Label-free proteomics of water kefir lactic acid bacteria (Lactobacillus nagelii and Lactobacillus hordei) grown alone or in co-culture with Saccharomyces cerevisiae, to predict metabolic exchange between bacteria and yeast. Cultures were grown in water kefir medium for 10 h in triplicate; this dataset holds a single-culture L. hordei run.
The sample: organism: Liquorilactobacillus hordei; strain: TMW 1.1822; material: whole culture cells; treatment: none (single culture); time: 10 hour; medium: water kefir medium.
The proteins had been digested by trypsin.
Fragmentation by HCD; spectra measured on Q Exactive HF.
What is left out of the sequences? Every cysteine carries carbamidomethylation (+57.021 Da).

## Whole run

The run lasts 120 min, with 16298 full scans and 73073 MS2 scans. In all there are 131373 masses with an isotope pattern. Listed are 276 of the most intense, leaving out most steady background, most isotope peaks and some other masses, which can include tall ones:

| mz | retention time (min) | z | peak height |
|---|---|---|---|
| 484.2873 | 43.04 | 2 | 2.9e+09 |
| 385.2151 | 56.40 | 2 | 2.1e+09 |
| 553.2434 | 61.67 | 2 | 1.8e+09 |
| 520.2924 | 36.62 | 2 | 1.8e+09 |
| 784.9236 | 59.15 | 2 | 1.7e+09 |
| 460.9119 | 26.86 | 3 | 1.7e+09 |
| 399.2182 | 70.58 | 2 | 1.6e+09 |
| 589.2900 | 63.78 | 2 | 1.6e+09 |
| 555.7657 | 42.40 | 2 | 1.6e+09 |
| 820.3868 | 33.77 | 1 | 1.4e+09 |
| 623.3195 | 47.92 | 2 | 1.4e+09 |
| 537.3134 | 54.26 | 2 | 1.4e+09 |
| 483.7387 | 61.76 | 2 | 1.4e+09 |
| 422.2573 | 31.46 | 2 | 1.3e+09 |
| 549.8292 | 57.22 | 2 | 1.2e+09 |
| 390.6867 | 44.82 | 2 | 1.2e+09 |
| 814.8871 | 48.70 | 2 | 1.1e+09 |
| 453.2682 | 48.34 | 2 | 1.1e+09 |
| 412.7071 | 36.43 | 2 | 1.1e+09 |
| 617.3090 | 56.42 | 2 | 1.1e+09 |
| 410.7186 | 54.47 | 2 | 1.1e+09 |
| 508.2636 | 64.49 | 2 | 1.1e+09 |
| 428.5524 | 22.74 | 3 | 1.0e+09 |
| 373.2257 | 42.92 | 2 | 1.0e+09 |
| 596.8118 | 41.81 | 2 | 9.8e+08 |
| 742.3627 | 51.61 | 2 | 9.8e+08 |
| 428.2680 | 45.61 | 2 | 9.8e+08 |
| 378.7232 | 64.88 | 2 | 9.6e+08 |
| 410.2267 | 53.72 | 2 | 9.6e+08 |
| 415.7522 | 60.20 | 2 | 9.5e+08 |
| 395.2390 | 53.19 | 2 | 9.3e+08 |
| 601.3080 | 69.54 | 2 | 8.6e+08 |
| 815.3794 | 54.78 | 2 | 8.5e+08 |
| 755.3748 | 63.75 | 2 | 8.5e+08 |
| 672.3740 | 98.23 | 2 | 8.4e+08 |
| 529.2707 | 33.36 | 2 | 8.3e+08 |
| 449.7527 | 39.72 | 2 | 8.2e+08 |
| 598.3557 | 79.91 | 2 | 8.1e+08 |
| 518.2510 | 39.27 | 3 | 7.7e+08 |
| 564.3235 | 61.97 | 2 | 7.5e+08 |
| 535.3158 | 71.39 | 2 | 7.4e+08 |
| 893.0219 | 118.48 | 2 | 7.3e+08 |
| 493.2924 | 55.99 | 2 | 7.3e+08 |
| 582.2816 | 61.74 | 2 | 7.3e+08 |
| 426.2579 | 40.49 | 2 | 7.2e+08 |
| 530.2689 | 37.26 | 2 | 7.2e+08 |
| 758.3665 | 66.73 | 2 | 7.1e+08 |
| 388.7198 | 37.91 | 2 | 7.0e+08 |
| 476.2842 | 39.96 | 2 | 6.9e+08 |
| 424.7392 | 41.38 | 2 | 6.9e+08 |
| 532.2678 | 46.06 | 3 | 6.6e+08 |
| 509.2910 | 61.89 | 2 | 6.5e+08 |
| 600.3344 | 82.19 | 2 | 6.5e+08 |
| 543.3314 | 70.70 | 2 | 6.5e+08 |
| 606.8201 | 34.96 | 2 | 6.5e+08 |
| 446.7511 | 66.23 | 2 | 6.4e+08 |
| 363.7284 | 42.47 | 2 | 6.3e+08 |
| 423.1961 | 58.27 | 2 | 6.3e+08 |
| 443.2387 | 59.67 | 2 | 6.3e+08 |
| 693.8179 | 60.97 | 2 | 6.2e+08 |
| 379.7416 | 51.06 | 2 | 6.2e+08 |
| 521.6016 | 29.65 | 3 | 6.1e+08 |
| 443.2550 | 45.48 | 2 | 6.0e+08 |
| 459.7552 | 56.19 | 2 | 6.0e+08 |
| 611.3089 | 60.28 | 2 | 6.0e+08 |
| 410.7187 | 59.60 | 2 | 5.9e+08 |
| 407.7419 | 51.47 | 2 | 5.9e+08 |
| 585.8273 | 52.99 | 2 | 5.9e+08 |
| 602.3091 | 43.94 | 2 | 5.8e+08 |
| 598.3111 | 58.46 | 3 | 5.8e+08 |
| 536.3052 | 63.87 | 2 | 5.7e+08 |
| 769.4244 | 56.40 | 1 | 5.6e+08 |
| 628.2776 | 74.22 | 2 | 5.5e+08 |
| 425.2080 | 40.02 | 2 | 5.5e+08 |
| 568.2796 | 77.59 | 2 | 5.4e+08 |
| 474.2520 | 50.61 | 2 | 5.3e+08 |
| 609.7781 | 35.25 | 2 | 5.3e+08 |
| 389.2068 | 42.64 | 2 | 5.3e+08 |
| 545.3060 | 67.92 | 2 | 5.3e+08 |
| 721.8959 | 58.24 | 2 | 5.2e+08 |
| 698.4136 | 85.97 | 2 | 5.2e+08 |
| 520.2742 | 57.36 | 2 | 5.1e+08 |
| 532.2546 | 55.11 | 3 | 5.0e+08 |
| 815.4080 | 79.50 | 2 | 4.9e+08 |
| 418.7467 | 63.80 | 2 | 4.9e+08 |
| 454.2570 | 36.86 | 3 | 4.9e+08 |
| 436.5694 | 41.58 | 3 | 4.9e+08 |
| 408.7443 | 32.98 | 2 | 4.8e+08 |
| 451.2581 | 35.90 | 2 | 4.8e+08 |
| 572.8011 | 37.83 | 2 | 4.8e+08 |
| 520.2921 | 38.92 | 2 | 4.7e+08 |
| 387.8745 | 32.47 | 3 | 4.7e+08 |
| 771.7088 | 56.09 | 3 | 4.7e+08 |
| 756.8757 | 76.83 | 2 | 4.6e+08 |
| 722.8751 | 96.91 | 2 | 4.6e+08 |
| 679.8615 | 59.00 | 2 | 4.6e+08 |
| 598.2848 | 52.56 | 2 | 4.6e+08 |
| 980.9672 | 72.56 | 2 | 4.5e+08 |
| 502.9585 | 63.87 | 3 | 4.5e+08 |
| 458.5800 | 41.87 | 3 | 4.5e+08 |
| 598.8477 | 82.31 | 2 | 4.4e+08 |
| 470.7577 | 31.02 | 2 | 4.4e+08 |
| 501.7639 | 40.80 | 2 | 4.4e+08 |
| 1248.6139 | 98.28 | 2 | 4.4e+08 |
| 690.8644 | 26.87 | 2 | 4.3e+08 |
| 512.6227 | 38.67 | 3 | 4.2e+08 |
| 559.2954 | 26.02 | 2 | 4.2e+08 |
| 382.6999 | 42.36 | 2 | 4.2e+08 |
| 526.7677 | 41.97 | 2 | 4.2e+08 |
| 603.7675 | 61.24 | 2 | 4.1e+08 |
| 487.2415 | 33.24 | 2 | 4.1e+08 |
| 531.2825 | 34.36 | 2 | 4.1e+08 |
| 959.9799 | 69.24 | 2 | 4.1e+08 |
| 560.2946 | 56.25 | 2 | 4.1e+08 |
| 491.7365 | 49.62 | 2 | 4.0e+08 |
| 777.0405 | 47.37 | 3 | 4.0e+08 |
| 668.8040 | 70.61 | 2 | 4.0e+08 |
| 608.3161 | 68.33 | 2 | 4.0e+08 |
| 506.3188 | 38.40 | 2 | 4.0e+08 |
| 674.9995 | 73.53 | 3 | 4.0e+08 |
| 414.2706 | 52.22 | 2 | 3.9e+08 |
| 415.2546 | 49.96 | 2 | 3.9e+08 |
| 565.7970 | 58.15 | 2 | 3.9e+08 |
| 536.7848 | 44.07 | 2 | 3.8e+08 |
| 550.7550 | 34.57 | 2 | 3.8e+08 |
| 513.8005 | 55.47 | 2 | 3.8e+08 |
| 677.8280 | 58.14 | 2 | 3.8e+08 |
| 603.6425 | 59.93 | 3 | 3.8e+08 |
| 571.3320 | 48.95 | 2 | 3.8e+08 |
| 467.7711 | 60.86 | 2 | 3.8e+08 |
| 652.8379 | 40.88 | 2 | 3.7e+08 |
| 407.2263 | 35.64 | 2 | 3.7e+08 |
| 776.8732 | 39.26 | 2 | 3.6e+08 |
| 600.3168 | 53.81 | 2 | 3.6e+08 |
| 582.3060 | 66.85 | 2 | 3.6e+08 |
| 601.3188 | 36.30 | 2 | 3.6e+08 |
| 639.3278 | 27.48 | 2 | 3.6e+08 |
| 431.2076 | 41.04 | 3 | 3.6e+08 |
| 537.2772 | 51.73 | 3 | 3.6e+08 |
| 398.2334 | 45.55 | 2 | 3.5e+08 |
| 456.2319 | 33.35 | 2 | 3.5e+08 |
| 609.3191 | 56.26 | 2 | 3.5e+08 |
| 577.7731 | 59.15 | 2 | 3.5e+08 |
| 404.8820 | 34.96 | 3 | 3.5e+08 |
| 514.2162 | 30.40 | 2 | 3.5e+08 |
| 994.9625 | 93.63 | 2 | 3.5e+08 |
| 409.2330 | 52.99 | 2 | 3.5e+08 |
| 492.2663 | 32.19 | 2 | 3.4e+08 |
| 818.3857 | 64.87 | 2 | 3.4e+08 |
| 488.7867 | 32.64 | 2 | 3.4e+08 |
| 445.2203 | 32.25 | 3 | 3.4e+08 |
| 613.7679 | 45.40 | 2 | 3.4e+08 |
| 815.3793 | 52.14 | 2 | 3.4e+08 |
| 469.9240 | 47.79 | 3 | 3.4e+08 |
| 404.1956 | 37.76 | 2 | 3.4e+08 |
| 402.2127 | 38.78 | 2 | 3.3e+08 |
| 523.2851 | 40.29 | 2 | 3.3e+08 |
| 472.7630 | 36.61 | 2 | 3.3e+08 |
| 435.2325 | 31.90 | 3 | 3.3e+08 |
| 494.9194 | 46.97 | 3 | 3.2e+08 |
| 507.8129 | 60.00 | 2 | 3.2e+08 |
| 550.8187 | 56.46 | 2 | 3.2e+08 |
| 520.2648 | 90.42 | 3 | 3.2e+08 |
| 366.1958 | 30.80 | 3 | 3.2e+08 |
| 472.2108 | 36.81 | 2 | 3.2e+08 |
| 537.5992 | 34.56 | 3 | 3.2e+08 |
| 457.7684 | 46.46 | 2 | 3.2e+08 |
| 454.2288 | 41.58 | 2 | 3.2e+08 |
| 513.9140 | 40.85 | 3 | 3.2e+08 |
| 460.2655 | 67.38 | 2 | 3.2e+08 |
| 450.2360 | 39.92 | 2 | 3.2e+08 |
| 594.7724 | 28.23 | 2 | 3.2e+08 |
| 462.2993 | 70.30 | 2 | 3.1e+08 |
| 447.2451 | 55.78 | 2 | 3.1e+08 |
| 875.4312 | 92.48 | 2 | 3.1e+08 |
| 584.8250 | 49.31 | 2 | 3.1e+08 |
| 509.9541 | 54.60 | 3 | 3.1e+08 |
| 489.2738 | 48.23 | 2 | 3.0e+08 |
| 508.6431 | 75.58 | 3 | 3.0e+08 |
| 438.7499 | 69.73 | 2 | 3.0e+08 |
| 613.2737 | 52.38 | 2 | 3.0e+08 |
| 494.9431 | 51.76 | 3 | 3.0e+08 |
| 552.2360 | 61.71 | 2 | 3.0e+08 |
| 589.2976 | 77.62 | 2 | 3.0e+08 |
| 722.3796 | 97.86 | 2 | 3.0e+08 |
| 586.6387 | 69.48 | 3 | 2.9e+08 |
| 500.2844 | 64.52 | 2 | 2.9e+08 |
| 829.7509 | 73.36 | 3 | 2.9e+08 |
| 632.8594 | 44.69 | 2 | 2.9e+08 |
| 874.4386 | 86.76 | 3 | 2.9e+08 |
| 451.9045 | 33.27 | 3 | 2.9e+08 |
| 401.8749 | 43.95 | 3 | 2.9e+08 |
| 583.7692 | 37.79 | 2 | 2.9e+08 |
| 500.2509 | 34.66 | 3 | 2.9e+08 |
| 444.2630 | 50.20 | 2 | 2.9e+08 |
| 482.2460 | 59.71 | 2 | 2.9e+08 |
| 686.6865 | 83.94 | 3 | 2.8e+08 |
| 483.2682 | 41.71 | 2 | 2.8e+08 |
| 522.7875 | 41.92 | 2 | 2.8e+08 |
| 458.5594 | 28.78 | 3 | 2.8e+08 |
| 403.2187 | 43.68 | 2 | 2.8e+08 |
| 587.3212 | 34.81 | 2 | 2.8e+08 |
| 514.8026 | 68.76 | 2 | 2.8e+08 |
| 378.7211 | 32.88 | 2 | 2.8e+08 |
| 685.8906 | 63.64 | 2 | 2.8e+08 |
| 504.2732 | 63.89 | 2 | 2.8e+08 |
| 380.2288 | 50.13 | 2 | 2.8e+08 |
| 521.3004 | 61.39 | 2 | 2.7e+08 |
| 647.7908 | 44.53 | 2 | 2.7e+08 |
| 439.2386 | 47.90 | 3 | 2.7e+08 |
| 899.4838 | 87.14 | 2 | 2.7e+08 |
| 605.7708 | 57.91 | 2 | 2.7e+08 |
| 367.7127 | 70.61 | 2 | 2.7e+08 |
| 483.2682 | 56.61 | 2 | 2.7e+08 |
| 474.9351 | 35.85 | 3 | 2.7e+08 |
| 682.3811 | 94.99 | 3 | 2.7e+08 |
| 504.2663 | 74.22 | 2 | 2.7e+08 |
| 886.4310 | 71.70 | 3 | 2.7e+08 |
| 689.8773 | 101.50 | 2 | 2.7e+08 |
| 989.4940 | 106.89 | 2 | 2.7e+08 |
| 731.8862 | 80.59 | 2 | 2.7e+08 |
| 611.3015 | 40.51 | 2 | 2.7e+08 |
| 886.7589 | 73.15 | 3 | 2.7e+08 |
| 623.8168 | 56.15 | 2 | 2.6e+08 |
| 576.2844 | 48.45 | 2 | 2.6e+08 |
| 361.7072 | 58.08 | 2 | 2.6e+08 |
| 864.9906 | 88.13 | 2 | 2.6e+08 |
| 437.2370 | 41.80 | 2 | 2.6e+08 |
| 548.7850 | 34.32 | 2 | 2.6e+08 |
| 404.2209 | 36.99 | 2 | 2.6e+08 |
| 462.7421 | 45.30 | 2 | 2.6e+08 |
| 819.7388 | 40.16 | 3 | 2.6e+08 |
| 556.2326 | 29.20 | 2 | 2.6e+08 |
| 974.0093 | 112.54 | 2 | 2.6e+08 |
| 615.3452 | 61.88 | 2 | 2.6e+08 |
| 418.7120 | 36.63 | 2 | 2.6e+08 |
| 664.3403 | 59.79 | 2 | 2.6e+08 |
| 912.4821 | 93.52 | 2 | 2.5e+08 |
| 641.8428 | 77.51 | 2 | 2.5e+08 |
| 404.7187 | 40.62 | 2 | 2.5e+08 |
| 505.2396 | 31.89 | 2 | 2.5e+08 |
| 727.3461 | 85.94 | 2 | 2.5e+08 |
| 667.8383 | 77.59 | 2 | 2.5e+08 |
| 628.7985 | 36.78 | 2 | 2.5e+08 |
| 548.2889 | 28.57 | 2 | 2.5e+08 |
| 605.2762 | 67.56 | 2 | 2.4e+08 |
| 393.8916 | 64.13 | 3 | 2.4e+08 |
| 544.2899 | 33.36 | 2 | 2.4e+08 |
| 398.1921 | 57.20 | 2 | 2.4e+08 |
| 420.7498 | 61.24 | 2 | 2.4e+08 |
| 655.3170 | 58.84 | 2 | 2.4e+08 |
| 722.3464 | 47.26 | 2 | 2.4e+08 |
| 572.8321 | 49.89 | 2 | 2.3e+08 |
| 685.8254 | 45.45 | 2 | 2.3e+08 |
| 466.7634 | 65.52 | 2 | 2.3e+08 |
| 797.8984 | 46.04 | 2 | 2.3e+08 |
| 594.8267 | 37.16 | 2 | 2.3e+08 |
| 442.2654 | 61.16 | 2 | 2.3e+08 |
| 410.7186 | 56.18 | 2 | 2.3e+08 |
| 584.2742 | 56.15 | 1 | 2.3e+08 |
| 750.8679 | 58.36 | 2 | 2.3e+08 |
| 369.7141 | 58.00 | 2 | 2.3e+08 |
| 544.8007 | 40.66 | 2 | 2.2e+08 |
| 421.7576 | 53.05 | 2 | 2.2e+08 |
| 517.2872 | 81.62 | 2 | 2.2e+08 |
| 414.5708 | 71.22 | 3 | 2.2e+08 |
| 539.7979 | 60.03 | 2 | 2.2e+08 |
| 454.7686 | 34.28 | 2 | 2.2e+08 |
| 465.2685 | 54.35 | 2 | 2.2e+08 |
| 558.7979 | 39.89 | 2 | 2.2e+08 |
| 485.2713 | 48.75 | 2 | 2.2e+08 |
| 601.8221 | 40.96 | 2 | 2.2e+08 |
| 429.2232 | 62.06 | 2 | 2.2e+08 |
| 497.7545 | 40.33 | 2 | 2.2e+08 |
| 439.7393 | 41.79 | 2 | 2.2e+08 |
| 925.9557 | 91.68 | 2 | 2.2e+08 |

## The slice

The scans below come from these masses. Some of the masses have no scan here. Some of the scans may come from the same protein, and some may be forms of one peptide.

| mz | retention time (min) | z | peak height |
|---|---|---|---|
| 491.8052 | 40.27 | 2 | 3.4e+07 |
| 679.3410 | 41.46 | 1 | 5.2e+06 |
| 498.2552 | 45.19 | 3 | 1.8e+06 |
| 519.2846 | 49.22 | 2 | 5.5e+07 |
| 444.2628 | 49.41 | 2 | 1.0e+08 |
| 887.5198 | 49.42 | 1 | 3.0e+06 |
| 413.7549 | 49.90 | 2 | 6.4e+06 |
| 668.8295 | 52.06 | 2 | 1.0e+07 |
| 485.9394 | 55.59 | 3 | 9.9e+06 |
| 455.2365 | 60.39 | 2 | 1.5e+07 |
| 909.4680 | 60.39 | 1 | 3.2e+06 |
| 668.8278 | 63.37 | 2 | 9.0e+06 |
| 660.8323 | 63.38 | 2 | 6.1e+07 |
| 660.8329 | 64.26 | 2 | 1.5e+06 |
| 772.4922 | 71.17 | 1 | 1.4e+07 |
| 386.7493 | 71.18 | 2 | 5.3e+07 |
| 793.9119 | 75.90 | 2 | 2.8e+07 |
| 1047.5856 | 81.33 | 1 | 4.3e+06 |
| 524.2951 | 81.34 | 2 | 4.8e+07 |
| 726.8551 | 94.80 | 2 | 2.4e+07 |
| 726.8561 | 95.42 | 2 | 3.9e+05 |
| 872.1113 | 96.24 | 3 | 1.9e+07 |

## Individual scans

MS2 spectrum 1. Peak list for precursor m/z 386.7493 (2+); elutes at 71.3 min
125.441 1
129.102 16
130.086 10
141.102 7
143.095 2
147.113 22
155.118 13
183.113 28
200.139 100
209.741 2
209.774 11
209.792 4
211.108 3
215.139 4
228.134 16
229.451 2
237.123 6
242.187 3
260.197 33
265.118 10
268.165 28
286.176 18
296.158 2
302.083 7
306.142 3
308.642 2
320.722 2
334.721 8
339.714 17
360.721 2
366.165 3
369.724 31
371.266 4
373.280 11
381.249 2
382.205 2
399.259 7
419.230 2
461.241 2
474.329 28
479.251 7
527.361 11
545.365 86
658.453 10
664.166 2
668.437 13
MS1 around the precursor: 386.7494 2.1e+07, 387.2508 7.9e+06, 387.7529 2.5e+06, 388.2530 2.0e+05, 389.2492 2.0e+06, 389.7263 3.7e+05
Fragment assignments:
ion	m/z
y1	147.113
y2	260.197
y3	373.280
y4	474.329
y5	545.365
y6	658.453
b2	228.134
y1-18	129.102
y1-17	130.086
y2-18	242.187
y5-18	527.361
y6-18(2+)	320.722
b2-17	211.108
b4-18	382.205
a2	200.139
internal TL	215.139
internal LAT-18	268.165
internal LAT	286.176
internal LATL	399.259
Peptide candidates:
1. NLATLLK (confidence 99%)

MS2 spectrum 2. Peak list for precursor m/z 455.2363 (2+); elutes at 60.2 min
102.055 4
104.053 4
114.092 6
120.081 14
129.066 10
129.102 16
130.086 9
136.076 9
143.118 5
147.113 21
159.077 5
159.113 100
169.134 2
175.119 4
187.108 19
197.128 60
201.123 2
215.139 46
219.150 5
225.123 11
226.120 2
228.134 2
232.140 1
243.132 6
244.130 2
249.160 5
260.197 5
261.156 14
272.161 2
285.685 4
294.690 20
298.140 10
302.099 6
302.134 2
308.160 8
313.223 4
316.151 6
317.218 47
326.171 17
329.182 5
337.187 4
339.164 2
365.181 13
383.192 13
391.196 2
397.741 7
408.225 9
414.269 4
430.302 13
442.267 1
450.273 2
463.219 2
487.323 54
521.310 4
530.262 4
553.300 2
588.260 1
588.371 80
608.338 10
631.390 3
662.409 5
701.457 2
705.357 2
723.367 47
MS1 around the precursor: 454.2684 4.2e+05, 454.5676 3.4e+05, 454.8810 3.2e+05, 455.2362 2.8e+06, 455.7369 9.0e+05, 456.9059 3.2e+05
Fragment assignments:
ion	m/z
y1	147.113
y2	261.156
y3	408.225
y4	521.310
y5	608.338
y6	723.367
b2	187.108
b3	302.134
y1-18	129.102
y1-17	130.086
y2-17	244.130
y3-17	391.196
y6-18	705.357
a2	159.113
internal DSL-18	298.140
internal DSL	316.151
internal DSLF	463.219
imm(F)	120.081
Peptide candidates:
1. SVDSLFNK (confidence 99%)

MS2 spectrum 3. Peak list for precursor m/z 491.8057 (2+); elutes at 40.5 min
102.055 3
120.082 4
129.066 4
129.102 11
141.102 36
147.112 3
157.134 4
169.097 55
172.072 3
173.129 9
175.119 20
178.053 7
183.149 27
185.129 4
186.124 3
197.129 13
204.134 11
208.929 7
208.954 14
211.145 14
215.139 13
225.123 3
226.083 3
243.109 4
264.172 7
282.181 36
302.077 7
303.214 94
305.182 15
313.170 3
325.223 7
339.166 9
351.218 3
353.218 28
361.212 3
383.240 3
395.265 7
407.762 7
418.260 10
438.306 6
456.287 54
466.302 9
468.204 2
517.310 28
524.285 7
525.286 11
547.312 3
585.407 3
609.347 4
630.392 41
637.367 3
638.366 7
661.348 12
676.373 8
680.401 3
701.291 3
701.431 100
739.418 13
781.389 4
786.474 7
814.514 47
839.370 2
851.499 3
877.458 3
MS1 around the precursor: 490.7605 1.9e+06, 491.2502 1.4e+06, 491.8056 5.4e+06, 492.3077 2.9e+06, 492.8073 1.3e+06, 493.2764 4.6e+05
Fragment assignments:
ion	m/z
y1	175.119
y2	303.214
y4	517.310
y5	630.392
y6	701.431
y6(2+)	351.218
y7	814.514
y7(2+)	407.762
y8(2+)	456.287
b2	169.097
b3	282.181
b4	353.218
b5	466.302
b7	680.401
b3-18	264.172
a2	141.102
a4	325.223
a5	438.306
internal IA-28	157.134
internal PI-28	183.149
internal IA	185.129
internal PI	211.145
internal PIAI	395.265
Peptide candidates:
1. APIAIVDKR (confidence 99%)

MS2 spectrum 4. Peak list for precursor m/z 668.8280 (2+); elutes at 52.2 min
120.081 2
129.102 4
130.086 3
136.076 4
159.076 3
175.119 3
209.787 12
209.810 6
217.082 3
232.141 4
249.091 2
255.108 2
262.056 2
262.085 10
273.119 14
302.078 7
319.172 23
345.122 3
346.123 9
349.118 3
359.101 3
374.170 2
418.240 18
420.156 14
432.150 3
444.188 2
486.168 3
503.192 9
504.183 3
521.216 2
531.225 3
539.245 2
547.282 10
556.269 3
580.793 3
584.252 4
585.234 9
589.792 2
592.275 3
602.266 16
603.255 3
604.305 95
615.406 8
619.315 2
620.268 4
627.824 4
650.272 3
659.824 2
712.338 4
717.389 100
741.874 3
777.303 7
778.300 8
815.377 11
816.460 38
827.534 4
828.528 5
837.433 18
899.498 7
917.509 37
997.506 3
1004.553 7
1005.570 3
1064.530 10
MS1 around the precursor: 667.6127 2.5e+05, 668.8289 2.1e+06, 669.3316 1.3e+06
Fragment assignments:
ion	m/z
y1	175.119
y2	232.141
y3	319.172
y4	418.240
y5	547.282
y6	604.305
y7	717.389
y8	816.460
y9	917.509
y10	1064.530
y11(2+)	589.792
b2	159.076
b3	273.119
b4	420.156
b6	620.268
y9-18	899.498
y11-18(2+)	580.793
b3-18	255.108
b5-18	503.192
b5-17	504.183
b6-64	556.269
b6-18	602.266
a6	592.275
precursor-18(2+)	659.824
internal M(ox)T	249.091
internal NM(ox)	262.085
internal SNM(ox)	349.118
Peptide candidates:
1. ASNM(ox)TVIGEVSGR (confidence 99%)

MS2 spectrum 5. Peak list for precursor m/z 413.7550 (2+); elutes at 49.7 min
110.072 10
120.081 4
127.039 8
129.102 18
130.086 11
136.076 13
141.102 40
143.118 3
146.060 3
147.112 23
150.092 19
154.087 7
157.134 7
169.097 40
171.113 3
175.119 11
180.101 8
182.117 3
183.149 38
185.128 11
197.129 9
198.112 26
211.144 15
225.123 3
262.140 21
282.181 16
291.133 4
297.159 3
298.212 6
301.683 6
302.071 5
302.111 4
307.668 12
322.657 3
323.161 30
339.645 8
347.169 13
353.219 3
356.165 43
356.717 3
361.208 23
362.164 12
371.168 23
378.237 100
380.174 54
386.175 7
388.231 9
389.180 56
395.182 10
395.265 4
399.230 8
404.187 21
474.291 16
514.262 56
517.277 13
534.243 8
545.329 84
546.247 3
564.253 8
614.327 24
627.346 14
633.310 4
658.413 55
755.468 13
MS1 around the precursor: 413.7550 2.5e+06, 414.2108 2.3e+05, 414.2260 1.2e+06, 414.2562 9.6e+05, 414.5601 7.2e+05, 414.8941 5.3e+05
Compared with scan 3, the neutral mass is about 156.10 Da lighter. Shared peaks include scan 3's b2, b3 and b4. Moved by the same mass: scan 3's y2 to 147.112 (y1 here), y4 to 361.208 (y3 here), y5 to 474.291 (y4 here), y6 to 545.329 (y5 here), y7 to 658.413 (y6 here).
Fragment assignments:
ion	m/z
y1	147.112
y2	262.140
y3	361.208
y4	474.291
y5	545.329
y6	658.413
y7	755.468
y7(2+)	378.237
b2	169.097
b3	282.181
b4	353.219
y1-18	129.102
y1-17	130.086
a2	141.102
internal IAI	298.212
internal PIAI	395.265
Peptide candidates:
1. APIAIVDK (confidence 99%)
Probable second peptide in the scan: RLEDLPENVR, 3+, precursor 414.23. Ions: y1 175.119, y3 388.231, b4 514.262, y4 517.277, y5 614.327, b5 627.346

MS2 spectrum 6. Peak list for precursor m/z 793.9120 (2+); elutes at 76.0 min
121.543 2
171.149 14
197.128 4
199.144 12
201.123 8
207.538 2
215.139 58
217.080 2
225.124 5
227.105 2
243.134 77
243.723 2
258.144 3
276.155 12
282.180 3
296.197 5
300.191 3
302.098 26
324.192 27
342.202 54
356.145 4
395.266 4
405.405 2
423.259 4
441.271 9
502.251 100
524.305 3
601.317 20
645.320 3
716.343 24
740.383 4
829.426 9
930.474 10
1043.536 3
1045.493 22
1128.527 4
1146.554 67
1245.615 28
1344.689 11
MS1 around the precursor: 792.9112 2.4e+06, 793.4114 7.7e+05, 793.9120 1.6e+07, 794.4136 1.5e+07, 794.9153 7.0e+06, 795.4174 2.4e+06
Fragment assignments:
ion	m/z
y2	276.155
y4	502.251
y5	601.317
y6	716.343
y7	829.426
y8	930.474
y9	1045.493
y10	1146.554
y11	1245.615
y12	1344.689
b2	243.134
b3	342.202
b4	441.271
y2-18	258.144
y10-18	1128.527
b2-18	225.124
b3-18	324.192
b4-18	423.259
b5-18	524.305
b7-18	740.383
a2	215.139
internal VV-28	171.149
internal VP	197.128
internal VV	199.144
internal VT	201.123
internal TD	217.080
internal PE	227.105
internal VVT-18	282.180
internal VVT	300.191
internal PEE	356.145
Peptide candidates:
1. EIVVTDTIDVPEEK (confidence 99%)

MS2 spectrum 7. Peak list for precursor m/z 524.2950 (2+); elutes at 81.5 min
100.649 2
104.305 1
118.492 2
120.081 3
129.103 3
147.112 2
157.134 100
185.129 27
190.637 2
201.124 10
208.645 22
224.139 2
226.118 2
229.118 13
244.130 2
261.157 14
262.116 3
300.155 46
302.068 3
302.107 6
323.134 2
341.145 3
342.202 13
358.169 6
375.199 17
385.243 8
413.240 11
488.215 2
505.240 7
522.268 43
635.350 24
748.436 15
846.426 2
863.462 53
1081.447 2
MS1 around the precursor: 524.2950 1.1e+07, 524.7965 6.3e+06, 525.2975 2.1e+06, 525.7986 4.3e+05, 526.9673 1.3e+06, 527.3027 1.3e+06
Fragment assignments:
ion	m/z
y1	147.112
y2	261.157
y3	375.199
y4	522.268
y5	635.350
y6	748.436
y7	863.462
b2	185.129
b3	300.155
b4	413.240
y1-18	129.103
y2-17	244.130
y3-17	358.169
y4-17	505.240
a2	157.134
a4	385.243
internal ID-28	201.124
internal ID	229.118
internal IDL	342.202
imm(F)	120.081
Peptide candidates:
1. AIDLIFNNK (confidence 99%)

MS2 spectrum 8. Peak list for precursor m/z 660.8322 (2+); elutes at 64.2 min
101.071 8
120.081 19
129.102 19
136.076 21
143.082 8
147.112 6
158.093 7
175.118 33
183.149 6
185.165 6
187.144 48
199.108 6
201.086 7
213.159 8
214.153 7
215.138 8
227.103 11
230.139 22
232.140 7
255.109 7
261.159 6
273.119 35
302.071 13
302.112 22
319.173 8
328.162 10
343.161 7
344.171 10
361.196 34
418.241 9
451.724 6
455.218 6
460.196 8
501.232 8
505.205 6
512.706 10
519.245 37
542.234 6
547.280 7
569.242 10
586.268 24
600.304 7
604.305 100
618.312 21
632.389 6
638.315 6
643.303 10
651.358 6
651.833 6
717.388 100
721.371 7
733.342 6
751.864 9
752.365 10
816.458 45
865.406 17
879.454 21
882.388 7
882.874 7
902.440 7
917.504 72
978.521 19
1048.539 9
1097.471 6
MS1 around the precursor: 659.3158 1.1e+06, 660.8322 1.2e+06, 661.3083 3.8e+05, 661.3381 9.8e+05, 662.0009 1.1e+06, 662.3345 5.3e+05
Compared with scan 4, the neutral mass is about 15.99 Da lighter. Recurring here: scan 4's y2, y3, y4, y5, y6, y7, y8 and y9. Moved by the same mass: that scan's y10 to 1048.539.
Fragment assignments:
ion	m/z
y1	175.118
y2	232.140
y3	319.173
y4	418.241
y5	547.280
y6	604.305
y7	717.388
y8	816.458
y9	917.504
y10	1048.539
b3	273.119
b5	505.205
y1-17	158.093
b3-18	255.109
b6-18	586.268
precursor-18(2+)	651.833
internal VI-28	185.165
internal VI	213.159
Peptide candidates:
1. ASNMTVIGEVSGR (confidence 99%)

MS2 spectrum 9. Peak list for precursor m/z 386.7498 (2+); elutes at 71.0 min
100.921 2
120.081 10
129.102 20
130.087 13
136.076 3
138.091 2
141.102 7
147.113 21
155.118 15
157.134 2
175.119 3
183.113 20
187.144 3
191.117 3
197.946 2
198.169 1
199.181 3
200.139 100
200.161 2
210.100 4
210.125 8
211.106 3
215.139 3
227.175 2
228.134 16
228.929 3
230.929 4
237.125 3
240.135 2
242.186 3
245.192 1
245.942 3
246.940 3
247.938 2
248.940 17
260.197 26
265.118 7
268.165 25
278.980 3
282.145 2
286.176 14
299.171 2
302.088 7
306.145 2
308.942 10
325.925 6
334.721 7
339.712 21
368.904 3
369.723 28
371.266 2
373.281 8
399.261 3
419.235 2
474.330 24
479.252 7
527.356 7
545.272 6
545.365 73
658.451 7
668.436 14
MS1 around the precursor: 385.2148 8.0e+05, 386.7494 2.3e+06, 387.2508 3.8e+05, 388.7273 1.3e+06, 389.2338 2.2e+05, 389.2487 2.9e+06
The same precursor as scan 1 and at about the same time. Recurring here: that scan's b2, y1, y2, y3, y4, y5 and y6.
Fragment assignments:
ion	m/z
y1	147.113
y2	260.197
y3	373.281
y4	474.330
y5	545.365
y6	658.451
b2	228.134
b3	299.171
y1-18	129.102
y1-17	130.087
y2-18	242.186
y5-18	527.356
b2-18	210.125
b2-17	211.106
b3-17	282.145
a2	200.139
internal TL-28	187.144
internal LL-28	199.181
internal TL	215.139
internal LL	227.175
internal LAT-18	268.165
internal LAT	286.176
internal LATL	399.261
Peptide candidates:
1. NLATLLK (confidence 99%)

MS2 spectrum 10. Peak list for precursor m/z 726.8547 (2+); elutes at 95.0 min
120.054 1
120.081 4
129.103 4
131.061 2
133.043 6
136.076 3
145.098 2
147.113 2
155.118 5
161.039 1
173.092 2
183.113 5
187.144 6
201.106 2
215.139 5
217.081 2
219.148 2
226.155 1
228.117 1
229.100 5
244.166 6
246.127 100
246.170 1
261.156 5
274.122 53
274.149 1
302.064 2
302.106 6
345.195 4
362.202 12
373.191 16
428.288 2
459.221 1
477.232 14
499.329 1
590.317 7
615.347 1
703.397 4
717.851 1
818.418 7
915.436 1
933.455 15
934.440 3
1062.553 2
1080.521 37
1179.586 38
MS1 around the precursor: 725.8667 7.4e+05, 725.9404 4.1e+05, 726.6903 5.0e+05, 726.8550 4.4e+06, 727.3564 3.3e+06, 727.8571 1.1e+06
Fragment assignments:
ion	m/z
y1	147.113
y3	261.156
y4	362.202
y5	477.232
y6	590.317
y7	703.397
y8	818.418
y9	933.455
y10	1080.521
y11	1179.586
b2	274.122
b3	373.191
y1-18	129.103
y5-18	459.221
y9-18	915.436
a1	133.043
a2	246.127
a3	345.195
precursor-18(2+)	717.851
internal DT	217.081
imm(F)	120.081
Peptide candidates:
1. CIVFDDLIDTGGK (confidence 99%)

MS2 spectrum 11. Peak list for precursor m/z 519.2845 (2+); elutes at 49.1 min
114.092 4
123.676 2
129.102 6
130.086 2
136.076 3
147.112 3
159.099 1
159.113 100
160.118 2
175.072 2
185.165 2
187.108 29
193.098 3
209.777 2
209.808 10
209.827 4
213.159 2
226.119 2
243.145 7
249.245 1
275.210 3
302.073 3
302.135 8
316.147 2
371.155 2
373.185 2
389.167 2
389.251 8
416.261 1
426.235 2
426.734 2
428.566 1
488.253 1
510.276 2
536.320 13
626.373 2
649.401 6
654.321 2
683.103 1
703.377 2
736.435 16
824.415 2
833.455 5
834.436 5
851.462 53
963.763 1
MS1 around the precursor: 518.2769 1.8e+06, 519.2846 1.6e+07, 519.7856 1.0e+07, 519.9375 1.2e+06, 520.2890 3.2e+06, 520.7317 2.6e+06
Relative to scan 2, the neutral mass is about 128.10 Da heavier. Recurring here: scan 2's b2, b3 and y1. Moved by the same mass: scan 2's y2 to 389.251 (y3 here), y3 to 536.320 (y4 here), y4 to 649.401 (y5 here), y5 to 736.435 (y6 here), y6 to 851.462 (y7 here).
Fragment assignments:
ion	m/z
y1	147.112
y2	275.210
y3	389.251
y4	536.320
y5	649.401
y6	736.435
y7	851.462
y7(2+)	426.235
b2	187.108
b3	302.135
b4	389.167
y1-18	129.102
y1-17	130.086
y7-18	833.455
y7-17	834.436
b4-18	371.155
a2	159.113
precursor-18(2+)	510.276
internal NK	243.145
a2+i	160.118
Peptide candidates:
1. SVDSLFNKK (confidence 99%)

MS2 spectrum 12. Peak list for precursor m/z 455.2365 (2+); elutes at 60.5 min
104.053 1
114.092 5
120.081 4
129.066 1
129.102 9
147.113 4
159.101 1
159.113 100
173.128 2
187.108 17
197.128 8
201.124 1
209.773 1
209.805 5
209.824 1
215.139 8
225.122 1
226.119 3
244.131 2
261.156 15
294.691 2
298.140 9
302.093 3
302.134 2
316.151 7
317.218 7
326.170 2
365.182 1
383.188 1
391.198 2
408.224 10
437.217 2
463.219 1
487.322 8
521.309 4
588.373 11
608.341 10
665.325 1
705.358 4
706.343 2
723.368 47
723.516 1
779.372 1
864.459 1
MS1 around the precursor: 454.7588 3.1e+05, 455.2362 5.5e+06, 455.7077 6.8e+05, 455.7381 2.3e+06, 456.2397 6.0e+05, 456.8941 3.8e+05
The same precursor as scan 2 and at about the same time. The peaks in common include that scan's b2, b3, y1, y2, y3, y4, y5 and y6.
Fragment assignments:
ion	m/z
y1	147.113
y2	261.156
y3	408.224
y4	521.309
y5	608.341
y6	723.368
b2	187.108
b3	302.134
y1-18	129.102
y2-17	244.131
y3-17	391.198
y6-18	705.358
y6-17	706.343
a2	159.113
internal SL-28	173.128
internal SL	201.124
internal DSL-18	298.140
internal DSL	316.151
internal DSLF	463.219
imm(F)	120.081
Peptide candidates:
1. SVDSLFNK (confidence 99%)

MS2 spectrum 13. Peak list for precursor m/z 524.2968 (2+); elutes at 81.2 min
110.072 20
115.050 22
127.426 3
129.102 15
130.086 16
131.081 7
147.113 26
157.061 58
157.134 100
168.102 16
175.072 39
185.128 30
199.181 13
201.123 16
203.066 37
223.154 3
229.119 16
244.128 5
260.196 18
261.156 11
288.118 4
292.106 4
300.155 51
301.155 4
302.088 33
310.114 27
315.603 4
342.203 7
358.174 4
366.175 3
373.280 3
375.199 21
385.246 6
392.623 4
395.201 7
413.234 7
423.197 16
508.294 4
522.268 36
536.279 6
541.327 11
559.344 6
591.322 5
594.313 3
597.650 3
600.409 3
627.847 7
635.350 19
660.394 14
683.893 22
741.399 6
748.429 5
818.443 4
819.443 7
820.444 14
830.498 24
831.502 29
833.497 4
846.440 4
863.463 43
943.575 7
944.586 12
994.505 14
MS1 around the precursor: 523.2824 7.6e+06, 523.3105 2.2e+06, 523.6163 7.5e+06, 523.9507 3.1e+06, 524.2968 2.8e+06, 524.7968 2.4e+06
Same precursor as scan 7 and at about the same time. The peaks in common include that scan's b3, y1, y2, y3, y4, y5, y6 and y7.
Fragment assignments:
ion	m/z
y1	147.113
y2	261.156
y3	375.199
y4	522.268
y5	635.350
y6	748.429
y7	863.463
b2	185.128
b3	300.155
y1-18	129.102
y1-17	130.086
y2-17	244.128
y3-17	358.174
y7-17	846.440
a2	157.134
internal IDL	342.203
Peptide candidates:
1. AIDLIFNNK (confidence 99%)

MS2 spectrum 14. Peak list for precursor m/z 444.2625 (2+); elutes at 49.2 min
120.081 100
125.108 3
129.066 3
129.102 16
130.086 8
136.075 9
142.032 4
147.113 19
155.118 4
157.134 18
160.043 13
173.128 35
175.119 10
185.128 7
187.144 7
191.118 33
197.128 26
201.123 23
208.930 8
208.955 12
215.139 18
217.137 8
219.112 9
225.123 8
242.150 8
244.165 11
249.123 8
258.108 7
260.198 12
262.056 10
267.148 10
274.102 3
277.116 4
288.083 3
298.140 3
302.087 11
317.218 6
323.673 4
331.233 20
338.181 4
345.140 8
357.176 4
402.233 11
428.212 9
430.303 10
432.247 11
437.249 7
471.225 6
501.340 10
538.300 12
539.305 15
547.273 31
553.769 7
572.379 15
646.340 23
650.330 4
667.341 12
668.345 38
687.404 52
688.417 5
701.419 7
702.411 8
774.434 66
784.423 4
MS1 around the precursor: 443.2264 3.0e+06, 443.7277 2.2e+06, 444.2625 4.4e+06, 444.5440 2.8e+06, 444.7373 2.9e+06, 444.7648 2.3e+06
Fragment assignments:
ion	m/z
y1	147.113
y2	260.198
y3	331.233
y4	430.303
y5	501.340
y6	572.379
y7	687.404
y8	774.434
b2	201.123
y1-18	129.102
y1-17	130.086
b3-18	298.140
a2	173.128
internal AAV	242.150
internal DAA	258.108
internal SDA	274.102
internal SDAA	345.140
internal DAAV	357.176
Peptide candidates:
1. LSDAAVALK (confidence 99%)

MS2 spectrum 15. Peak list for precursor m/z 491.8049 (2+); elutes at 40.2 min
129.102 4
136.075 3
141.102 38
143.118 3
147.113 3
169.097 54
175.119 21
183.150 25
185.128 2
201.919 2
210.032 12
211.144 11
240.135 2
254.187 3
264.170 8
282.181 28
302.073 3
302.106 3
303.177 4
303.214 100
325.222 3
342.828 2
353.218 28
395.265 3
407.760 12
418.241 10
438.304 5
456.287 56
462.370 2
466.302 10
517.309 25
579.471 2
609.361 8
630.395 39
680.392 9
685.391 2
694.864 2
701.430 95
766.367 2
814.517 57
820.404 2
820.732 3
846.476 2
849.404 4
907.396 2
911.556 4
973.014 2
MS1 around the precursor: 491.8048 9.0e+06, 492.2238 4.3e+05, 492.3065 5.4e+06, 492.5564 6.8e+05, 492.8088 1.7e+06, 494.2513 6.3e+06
The same precursor as scan 3 and at about the same time. Recurring here: scan 3's y1, y2, y4, y5, y6, y7, y7(2+) and y8(2+).
Fragment assignments:
ion	m/z
y1	175.119
y2	303.214
y3	418.241
y4	517.309
y5	630.395
y6	701.430
y7	814.517
y7(2+)	407.760
y8(2+)	456.287
b2	169.097
b3	282.181
b4	353.218
b5	466.302
b7	680.392
b3-18	264.170
a2	141.102
a3	254.187
a4	325.222
a5	438.304
internal PI-28	183.150
internal IA	185.128
internal PI	211.144
internal PIAI	395.265
internal PIAIVD	609.361
Peptide candidates:
1. APIAIVDKR (confidence 99%)

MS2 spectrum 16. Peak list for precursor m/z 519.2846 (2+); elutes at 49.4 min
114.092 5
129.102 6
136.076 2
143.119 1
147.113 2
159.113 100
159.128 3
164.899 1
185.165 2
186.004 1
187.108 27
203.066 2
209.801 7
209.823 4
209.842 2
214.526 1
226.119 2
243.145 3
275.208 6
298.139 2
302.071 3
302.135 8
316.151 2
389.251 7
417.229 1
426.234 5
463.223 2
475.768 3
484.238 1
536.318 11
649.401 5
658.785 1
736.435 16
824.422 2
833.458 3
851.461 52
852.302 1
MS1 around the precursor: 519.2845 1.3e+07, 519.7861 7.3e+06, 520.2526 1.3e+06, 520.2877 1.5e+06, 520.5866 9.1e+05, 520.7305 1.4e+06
The same precursor as scan 11 and at about the same time. Recurring here: that scan's y1, y2, y3, y4, y5, y6, y7 and y7(2+).
Fragment assignments:
ion	m/z
y1	147.113
y2	275.208
y3	389.251
y4	536.318
y5	649.401
y6	736.435
y7	851.461
y7(2+)	426.234
y8(2+)	475.768
b2	187.108
b3	302.135
y1-18	129.102
y7-18	833.458
y7-18(2+)	417.229
b5-18	484.238
a2	159.113
internal DS	203.066
internal NK	243.145
internal DSL-18	298.139
internal DSL	316.151
Peptide candidates:
1. SVDSLFNKK (confidence 99%)

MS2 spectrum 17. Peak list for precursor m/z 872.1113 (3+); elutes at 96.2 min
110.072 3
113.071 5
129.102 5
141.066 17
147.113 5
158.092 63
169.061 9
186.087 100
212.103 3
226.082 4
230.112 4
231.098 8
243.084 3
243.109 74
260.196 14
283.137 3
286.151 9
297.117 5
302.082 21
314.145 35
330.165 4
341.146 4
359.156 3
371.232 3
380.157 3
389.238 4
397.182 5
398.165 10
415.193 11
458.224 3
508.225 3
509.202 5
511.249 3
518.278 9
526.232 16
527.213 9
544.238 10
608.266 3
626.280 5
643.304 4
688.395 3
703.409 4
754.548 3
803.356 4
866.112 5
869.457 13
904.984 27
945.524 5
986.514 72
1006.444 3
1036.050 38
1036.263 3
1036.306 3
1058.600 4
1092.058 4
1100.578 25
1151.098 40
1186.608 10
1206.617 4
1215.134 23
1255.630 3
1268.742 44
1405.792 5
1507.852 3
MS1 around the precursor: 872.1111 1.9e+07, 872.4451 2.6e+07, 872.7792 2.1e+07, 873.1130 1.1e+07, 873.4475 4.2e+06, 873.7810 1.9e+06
Fragment assignments:
ion	m/z
y1	147.113
y2	260.196
y3	389.238
y4	518.278
y6	688.395
y9	945.524
y10	1058.600
y12	1268.742
y13	1405.792
y13(2+)	703.409
y16(2+)	869.457
y17(2+)	904.984
y18(2+)	986.514
y19(2+)	1036.050
y20(2+)	1100.578
y21(2+)	1151.098
y22(2+)	1186.608
y23(2+)	1215.134
b2	186.087
b3	243.109
b4	314.145
b5	415.193
b6	544.238
b7	643.304
y1-18	129.102
y3-18	371.232
y20-17(2+)	1092.058
y23-17(2+)	1206.617
b2-17	169.061
b3-17	226.082
b4-17	297.117
b5-18	397.182
b5-17	398.165
b6-18	526.232
b6-17	527.213
b7-17	626.280
a2	158.092
a4	286.151
precursor-18(3+)	866.112
internal GAT-18	212.103
internal GAT	230.112
internal TE	231.098
internal TEV	330.165
internal GATE	359.156
imm(H)	110.072
Peptide candidates:
1. NAGATEVYACATHPILSGLAVEELK (confidence 99%)

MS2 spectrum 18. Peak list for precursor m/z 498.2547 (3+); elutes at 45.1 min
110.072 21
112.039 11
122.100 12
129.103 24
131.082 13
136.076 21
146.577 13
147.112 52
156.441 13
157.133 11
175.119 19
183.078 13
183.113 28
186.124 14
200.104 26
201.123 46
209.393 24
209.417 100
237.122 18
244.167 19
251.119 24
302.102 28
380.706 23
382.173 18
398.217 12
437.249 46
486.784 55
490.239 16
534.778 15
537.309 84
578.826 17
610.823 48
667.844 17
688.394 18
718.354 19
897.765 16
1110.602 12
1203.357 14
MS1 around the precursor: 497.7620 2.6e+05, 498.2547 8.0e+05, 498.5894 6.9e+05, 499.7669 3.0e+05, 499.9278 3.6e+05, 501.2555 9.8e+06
Fragment assignments:
ion	m/z
y1	175.119
y7(2+)	380.706
y8(2+)	437.249
y9(2+)	486.784
y10(2+)	537.309
y11(2+)	610.823
y12(2+)	667.844
y11-64(2+)	578.826
a2	131.082
Peptide candidates:
1. ASNM(ox)TVIGEVSGRR (confidence 99%)

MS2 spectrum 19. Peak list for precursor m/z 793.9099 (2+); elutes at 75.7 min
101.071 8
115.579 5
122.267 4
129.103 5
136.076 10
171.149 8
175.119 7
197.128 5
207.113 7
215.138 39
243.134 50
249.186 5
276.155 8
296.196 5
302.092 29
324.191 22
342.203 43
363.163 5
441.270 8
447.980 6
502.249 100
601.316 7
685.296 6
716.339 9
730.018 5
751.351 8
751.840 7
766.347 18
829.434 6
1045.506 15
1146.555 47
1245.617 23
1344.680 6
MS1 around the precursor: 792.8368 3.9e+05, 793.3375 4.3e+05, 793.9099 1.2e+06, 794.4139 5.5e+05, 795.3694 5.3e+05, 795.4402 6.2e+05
The same precursor as scan 6 and at about the same time. Shared peaks include that scan's y4, y5, y6, y7, y9, y10, y11 and y12.
Fragment assignments:
ion	m/z
y2	276.155
y4	502.249
y5	601.316
y6	716.339
y7	829.434
y9	1045.506
y10	1146.555
y11	1245.617
y12	1344.680
b2	243.134
b3	342.203
b4	441.270
y1-18	129.103
b3-18	324.191
a2	215.138
internal VP	197.128
Peptide candidates:
1. EIVVTDTIDVPEEK (confidence 99%)

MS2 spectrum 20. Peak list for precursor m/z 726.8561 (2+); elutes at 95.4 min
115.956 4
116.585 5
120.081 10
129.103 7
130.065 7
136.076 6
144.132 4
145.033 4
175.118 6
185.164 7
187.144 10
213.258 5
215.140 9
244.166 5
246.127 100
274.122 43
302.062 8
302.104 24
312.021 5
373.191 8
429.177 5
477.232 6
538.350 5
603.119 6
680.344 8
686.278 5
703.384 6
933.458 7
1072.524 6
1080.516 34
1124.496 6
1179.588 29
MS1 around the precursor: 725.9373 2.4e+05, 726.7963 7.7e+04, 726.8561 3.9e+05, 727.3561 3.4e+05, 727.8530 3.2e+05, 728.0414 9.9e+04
The same precursor as scan 10 and at about the same time. The peaks in common include that scan's b2, b3, y5, y9, y10 and y11.
Fragment assignments:
ion	m/z
y5	477.232
y9	933.458
y10	1080.516
y11	1179.588
b2	274.122
b3	373.191
y1-18	129.103
a2	246.127
imm(F)	120.081
Peptide candidates:
1. CIVFDDLIDTGGK (confidence 90%)

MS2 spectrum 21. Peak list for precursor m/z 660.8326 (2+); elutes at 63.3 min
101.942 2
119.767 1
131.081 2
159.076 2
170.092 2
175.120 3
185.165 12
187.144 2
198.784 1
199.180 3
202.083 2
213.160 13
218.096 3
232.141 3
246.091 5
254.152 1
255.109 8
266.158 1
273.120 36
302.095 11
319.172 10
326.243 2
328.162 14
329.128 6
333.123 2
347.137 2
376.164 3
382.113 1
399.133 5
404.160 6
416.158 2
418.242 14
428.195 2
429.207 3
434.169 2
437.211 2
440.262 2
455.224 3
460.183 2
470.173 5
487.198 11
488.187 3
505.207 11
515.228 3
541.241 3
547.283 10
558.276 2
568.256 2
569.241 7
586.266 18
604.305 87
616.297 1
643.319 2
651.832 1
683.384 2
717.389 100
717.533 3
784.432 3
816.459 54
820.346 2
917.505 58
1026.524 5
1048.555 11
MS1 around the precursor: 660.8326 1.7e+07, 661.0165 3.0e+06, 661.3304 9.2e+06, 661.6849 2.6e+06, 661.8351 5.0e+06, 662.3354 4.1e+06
The same precursor as scan 8. Recurring here: that scan's y3, y4, y5, y6, y7, y8, y9 and y10.
Fragment assignments:
ion	m/z
y1	175.120
y2	232.141
y3	319.172
y4	418.242
y5	547.283
y6	604.305
y7	717.389
y8	816.459
y9	917.505
y10	1048.555
b2	159.076
b3	273.120
b4	404.160
b5	505.207
b3-18	255.109
b5-18	487.198
b5-17	488.187
b6-18	586.266
a2	131.081
a4	376.164
precursor-18(2+)	651.832
internal VI-28	185.165
internal SN	202.083
internal VI	213.160
internal NM-28	218.096
internal NM	246.091
internal NMT-18	329.128
internal SNM	333.123
internal NMT	347.137
internal SNMT	434.169
Peptide candidates:
1. ASNMTVIGEVSGR (confidence 99%)

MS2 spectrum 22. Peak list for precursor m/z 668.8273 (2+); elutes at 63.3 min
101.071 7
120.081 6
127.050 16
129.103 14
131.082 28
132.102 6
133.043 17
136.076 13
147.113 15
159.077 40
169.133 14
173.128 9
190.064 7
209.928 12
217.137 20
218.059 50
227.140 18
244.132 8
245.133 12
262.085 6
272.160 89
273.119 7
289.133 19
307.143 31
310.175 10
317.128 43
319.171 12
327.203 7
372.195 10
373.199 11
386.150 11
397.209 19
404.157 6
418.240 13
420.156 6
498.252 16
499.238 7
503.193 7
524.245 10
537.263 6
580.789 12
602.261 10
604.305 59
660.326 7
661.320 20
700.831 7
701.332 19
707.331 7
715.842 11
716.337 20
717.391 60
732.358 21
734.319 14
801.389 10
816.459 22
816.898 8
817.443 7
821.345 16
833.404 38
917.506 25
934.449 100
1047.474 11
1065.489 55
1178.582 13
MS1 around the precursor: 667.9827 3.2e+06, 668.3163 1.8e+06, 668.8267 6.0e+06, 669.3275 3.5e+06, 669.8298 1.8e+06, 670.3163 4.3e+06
The same precursor as scan 4, but 11 min later. The peaks in common include scan 4's b3, b4, y3, y4, y6, y7, y8 and y9.
Fragment assignments:
ion	m/z
y3	319.171
y4	418.240
y6	604.305
y7	717.391
y8	816.459
y9	917.506
y11	1178.582
b2	159.077
b3	273.119
b4	420.156
y11-18(2+)	580.789
b5-18	503.193
b6-18	602.261
b7-17	716.337
a2	131.082
Peptide candidates:
1. ASNM(ox)TVIGEVSGR (confidence 99%)

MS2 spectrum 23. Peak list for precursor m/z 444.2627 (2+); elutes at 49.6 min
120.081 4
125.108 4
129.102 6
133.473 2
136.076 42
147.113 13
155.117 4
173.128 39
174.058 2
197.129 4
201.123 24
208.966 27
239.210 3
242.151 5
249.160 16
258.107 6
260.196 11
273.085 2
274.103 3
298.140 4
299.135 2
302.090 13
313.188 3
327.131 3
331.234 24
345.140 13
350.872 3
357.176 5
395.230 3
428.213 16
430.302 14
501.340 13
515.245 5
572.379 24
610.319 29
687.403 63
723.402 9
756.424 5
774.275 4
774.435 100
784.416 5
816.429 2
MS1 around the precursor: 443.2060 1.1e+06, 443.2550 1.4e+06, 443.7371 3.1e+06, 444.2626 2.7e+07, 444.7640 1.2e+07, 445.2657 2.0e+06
The same precursor as scan 14 and at about the same time. Shared peaks include that scan's y1, y2, y3, y4, y5, y6, y7 and y8.
Fragment assignments:
ion	m/z
y1	147.113
y2	260.196
y3	331.234
y4	430.302
y5	501.340
y6	572.379
y7	687.403
y8	774.435
b2	201.123
y1-18	129.102
y8-18	756.424
b3-18	298.140
b7-18	610.319
b8-18	723.402
a2	173.128
internal AAV	242.151
internal DAA	258.107
internal SDA	274.103
internal AAVA	313.188
internal SDAA	345.140
internal DAAV	357.176
Peptide candidates:
1. LSDAAVALK (confidence 99%)

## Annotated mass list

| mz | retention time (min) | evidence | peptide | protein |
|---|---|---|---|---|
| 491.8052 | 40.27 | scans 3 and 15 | APIAIVDKR | prs |
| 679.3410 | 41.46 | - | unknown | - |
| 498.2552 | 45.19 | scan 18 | ASNM(ox)TVIGEVSGRR | prs |
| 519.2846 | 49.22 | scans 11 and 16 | SVDSLFNKK | prs |
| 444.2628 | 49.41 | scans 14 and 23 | LSDAAVALK | prs |
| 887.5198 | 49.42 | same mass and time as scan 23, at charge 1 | LSDAAVALK | prs |
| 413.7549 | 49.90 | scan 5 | APIAIVDK | prs |
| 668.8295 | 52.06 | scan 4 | ASNM(ox)TVIGEVSGR | prs |
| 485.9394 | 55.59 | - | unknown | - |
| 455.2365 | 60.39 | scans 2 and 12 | SVDSLFNK | prs |
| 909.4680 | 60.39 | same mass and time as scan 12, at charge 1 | SVDSLFNK | prs |
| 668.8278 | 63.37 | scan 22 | ASNM(ox)TVIGEVSGR | prs |
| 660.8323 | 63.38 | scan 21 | ASNMTVIGEVSGR | prs |
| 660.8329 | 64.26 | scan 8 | ASNMTVIGEVSGR | prs |
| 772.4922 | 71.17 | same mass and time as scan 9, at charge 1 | NLATLLK | prs |
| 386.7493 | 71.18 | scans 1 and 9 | NLATLLK | prs |
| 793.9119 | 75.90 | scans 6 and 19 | EIVVTDTIDVPEEK | prs |
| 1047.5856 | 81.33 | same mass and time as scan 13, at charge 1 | AIDLIFNNK | prs |
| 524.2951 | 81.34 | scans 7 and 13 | AIDLIFNNK | prs |
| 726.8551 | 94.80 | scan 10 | CIVFDDLIDTGGK | prs |
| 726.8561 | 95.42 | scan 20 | CIVFDDLIDTGGK | prs |
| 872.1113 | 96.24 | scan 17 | NAGATEVYACATHPILSGLAVEELK | prs |

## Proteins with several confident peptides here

- Scans 1, 2, 3, 4, 5, 6, 7, 8, 9, 10, 11, 12, 13, 14, 15, 16, 17, 18, 19, 20, 21, 22 and 23: 12 peptides of Ribose-phosphate pyrophosphokinase (prs, A0A3Q8C8F5, Liquorilactobacillus hordei). These scans cover residues 185-200, 205-265, 271-284 and 301-318 of its 321 residues.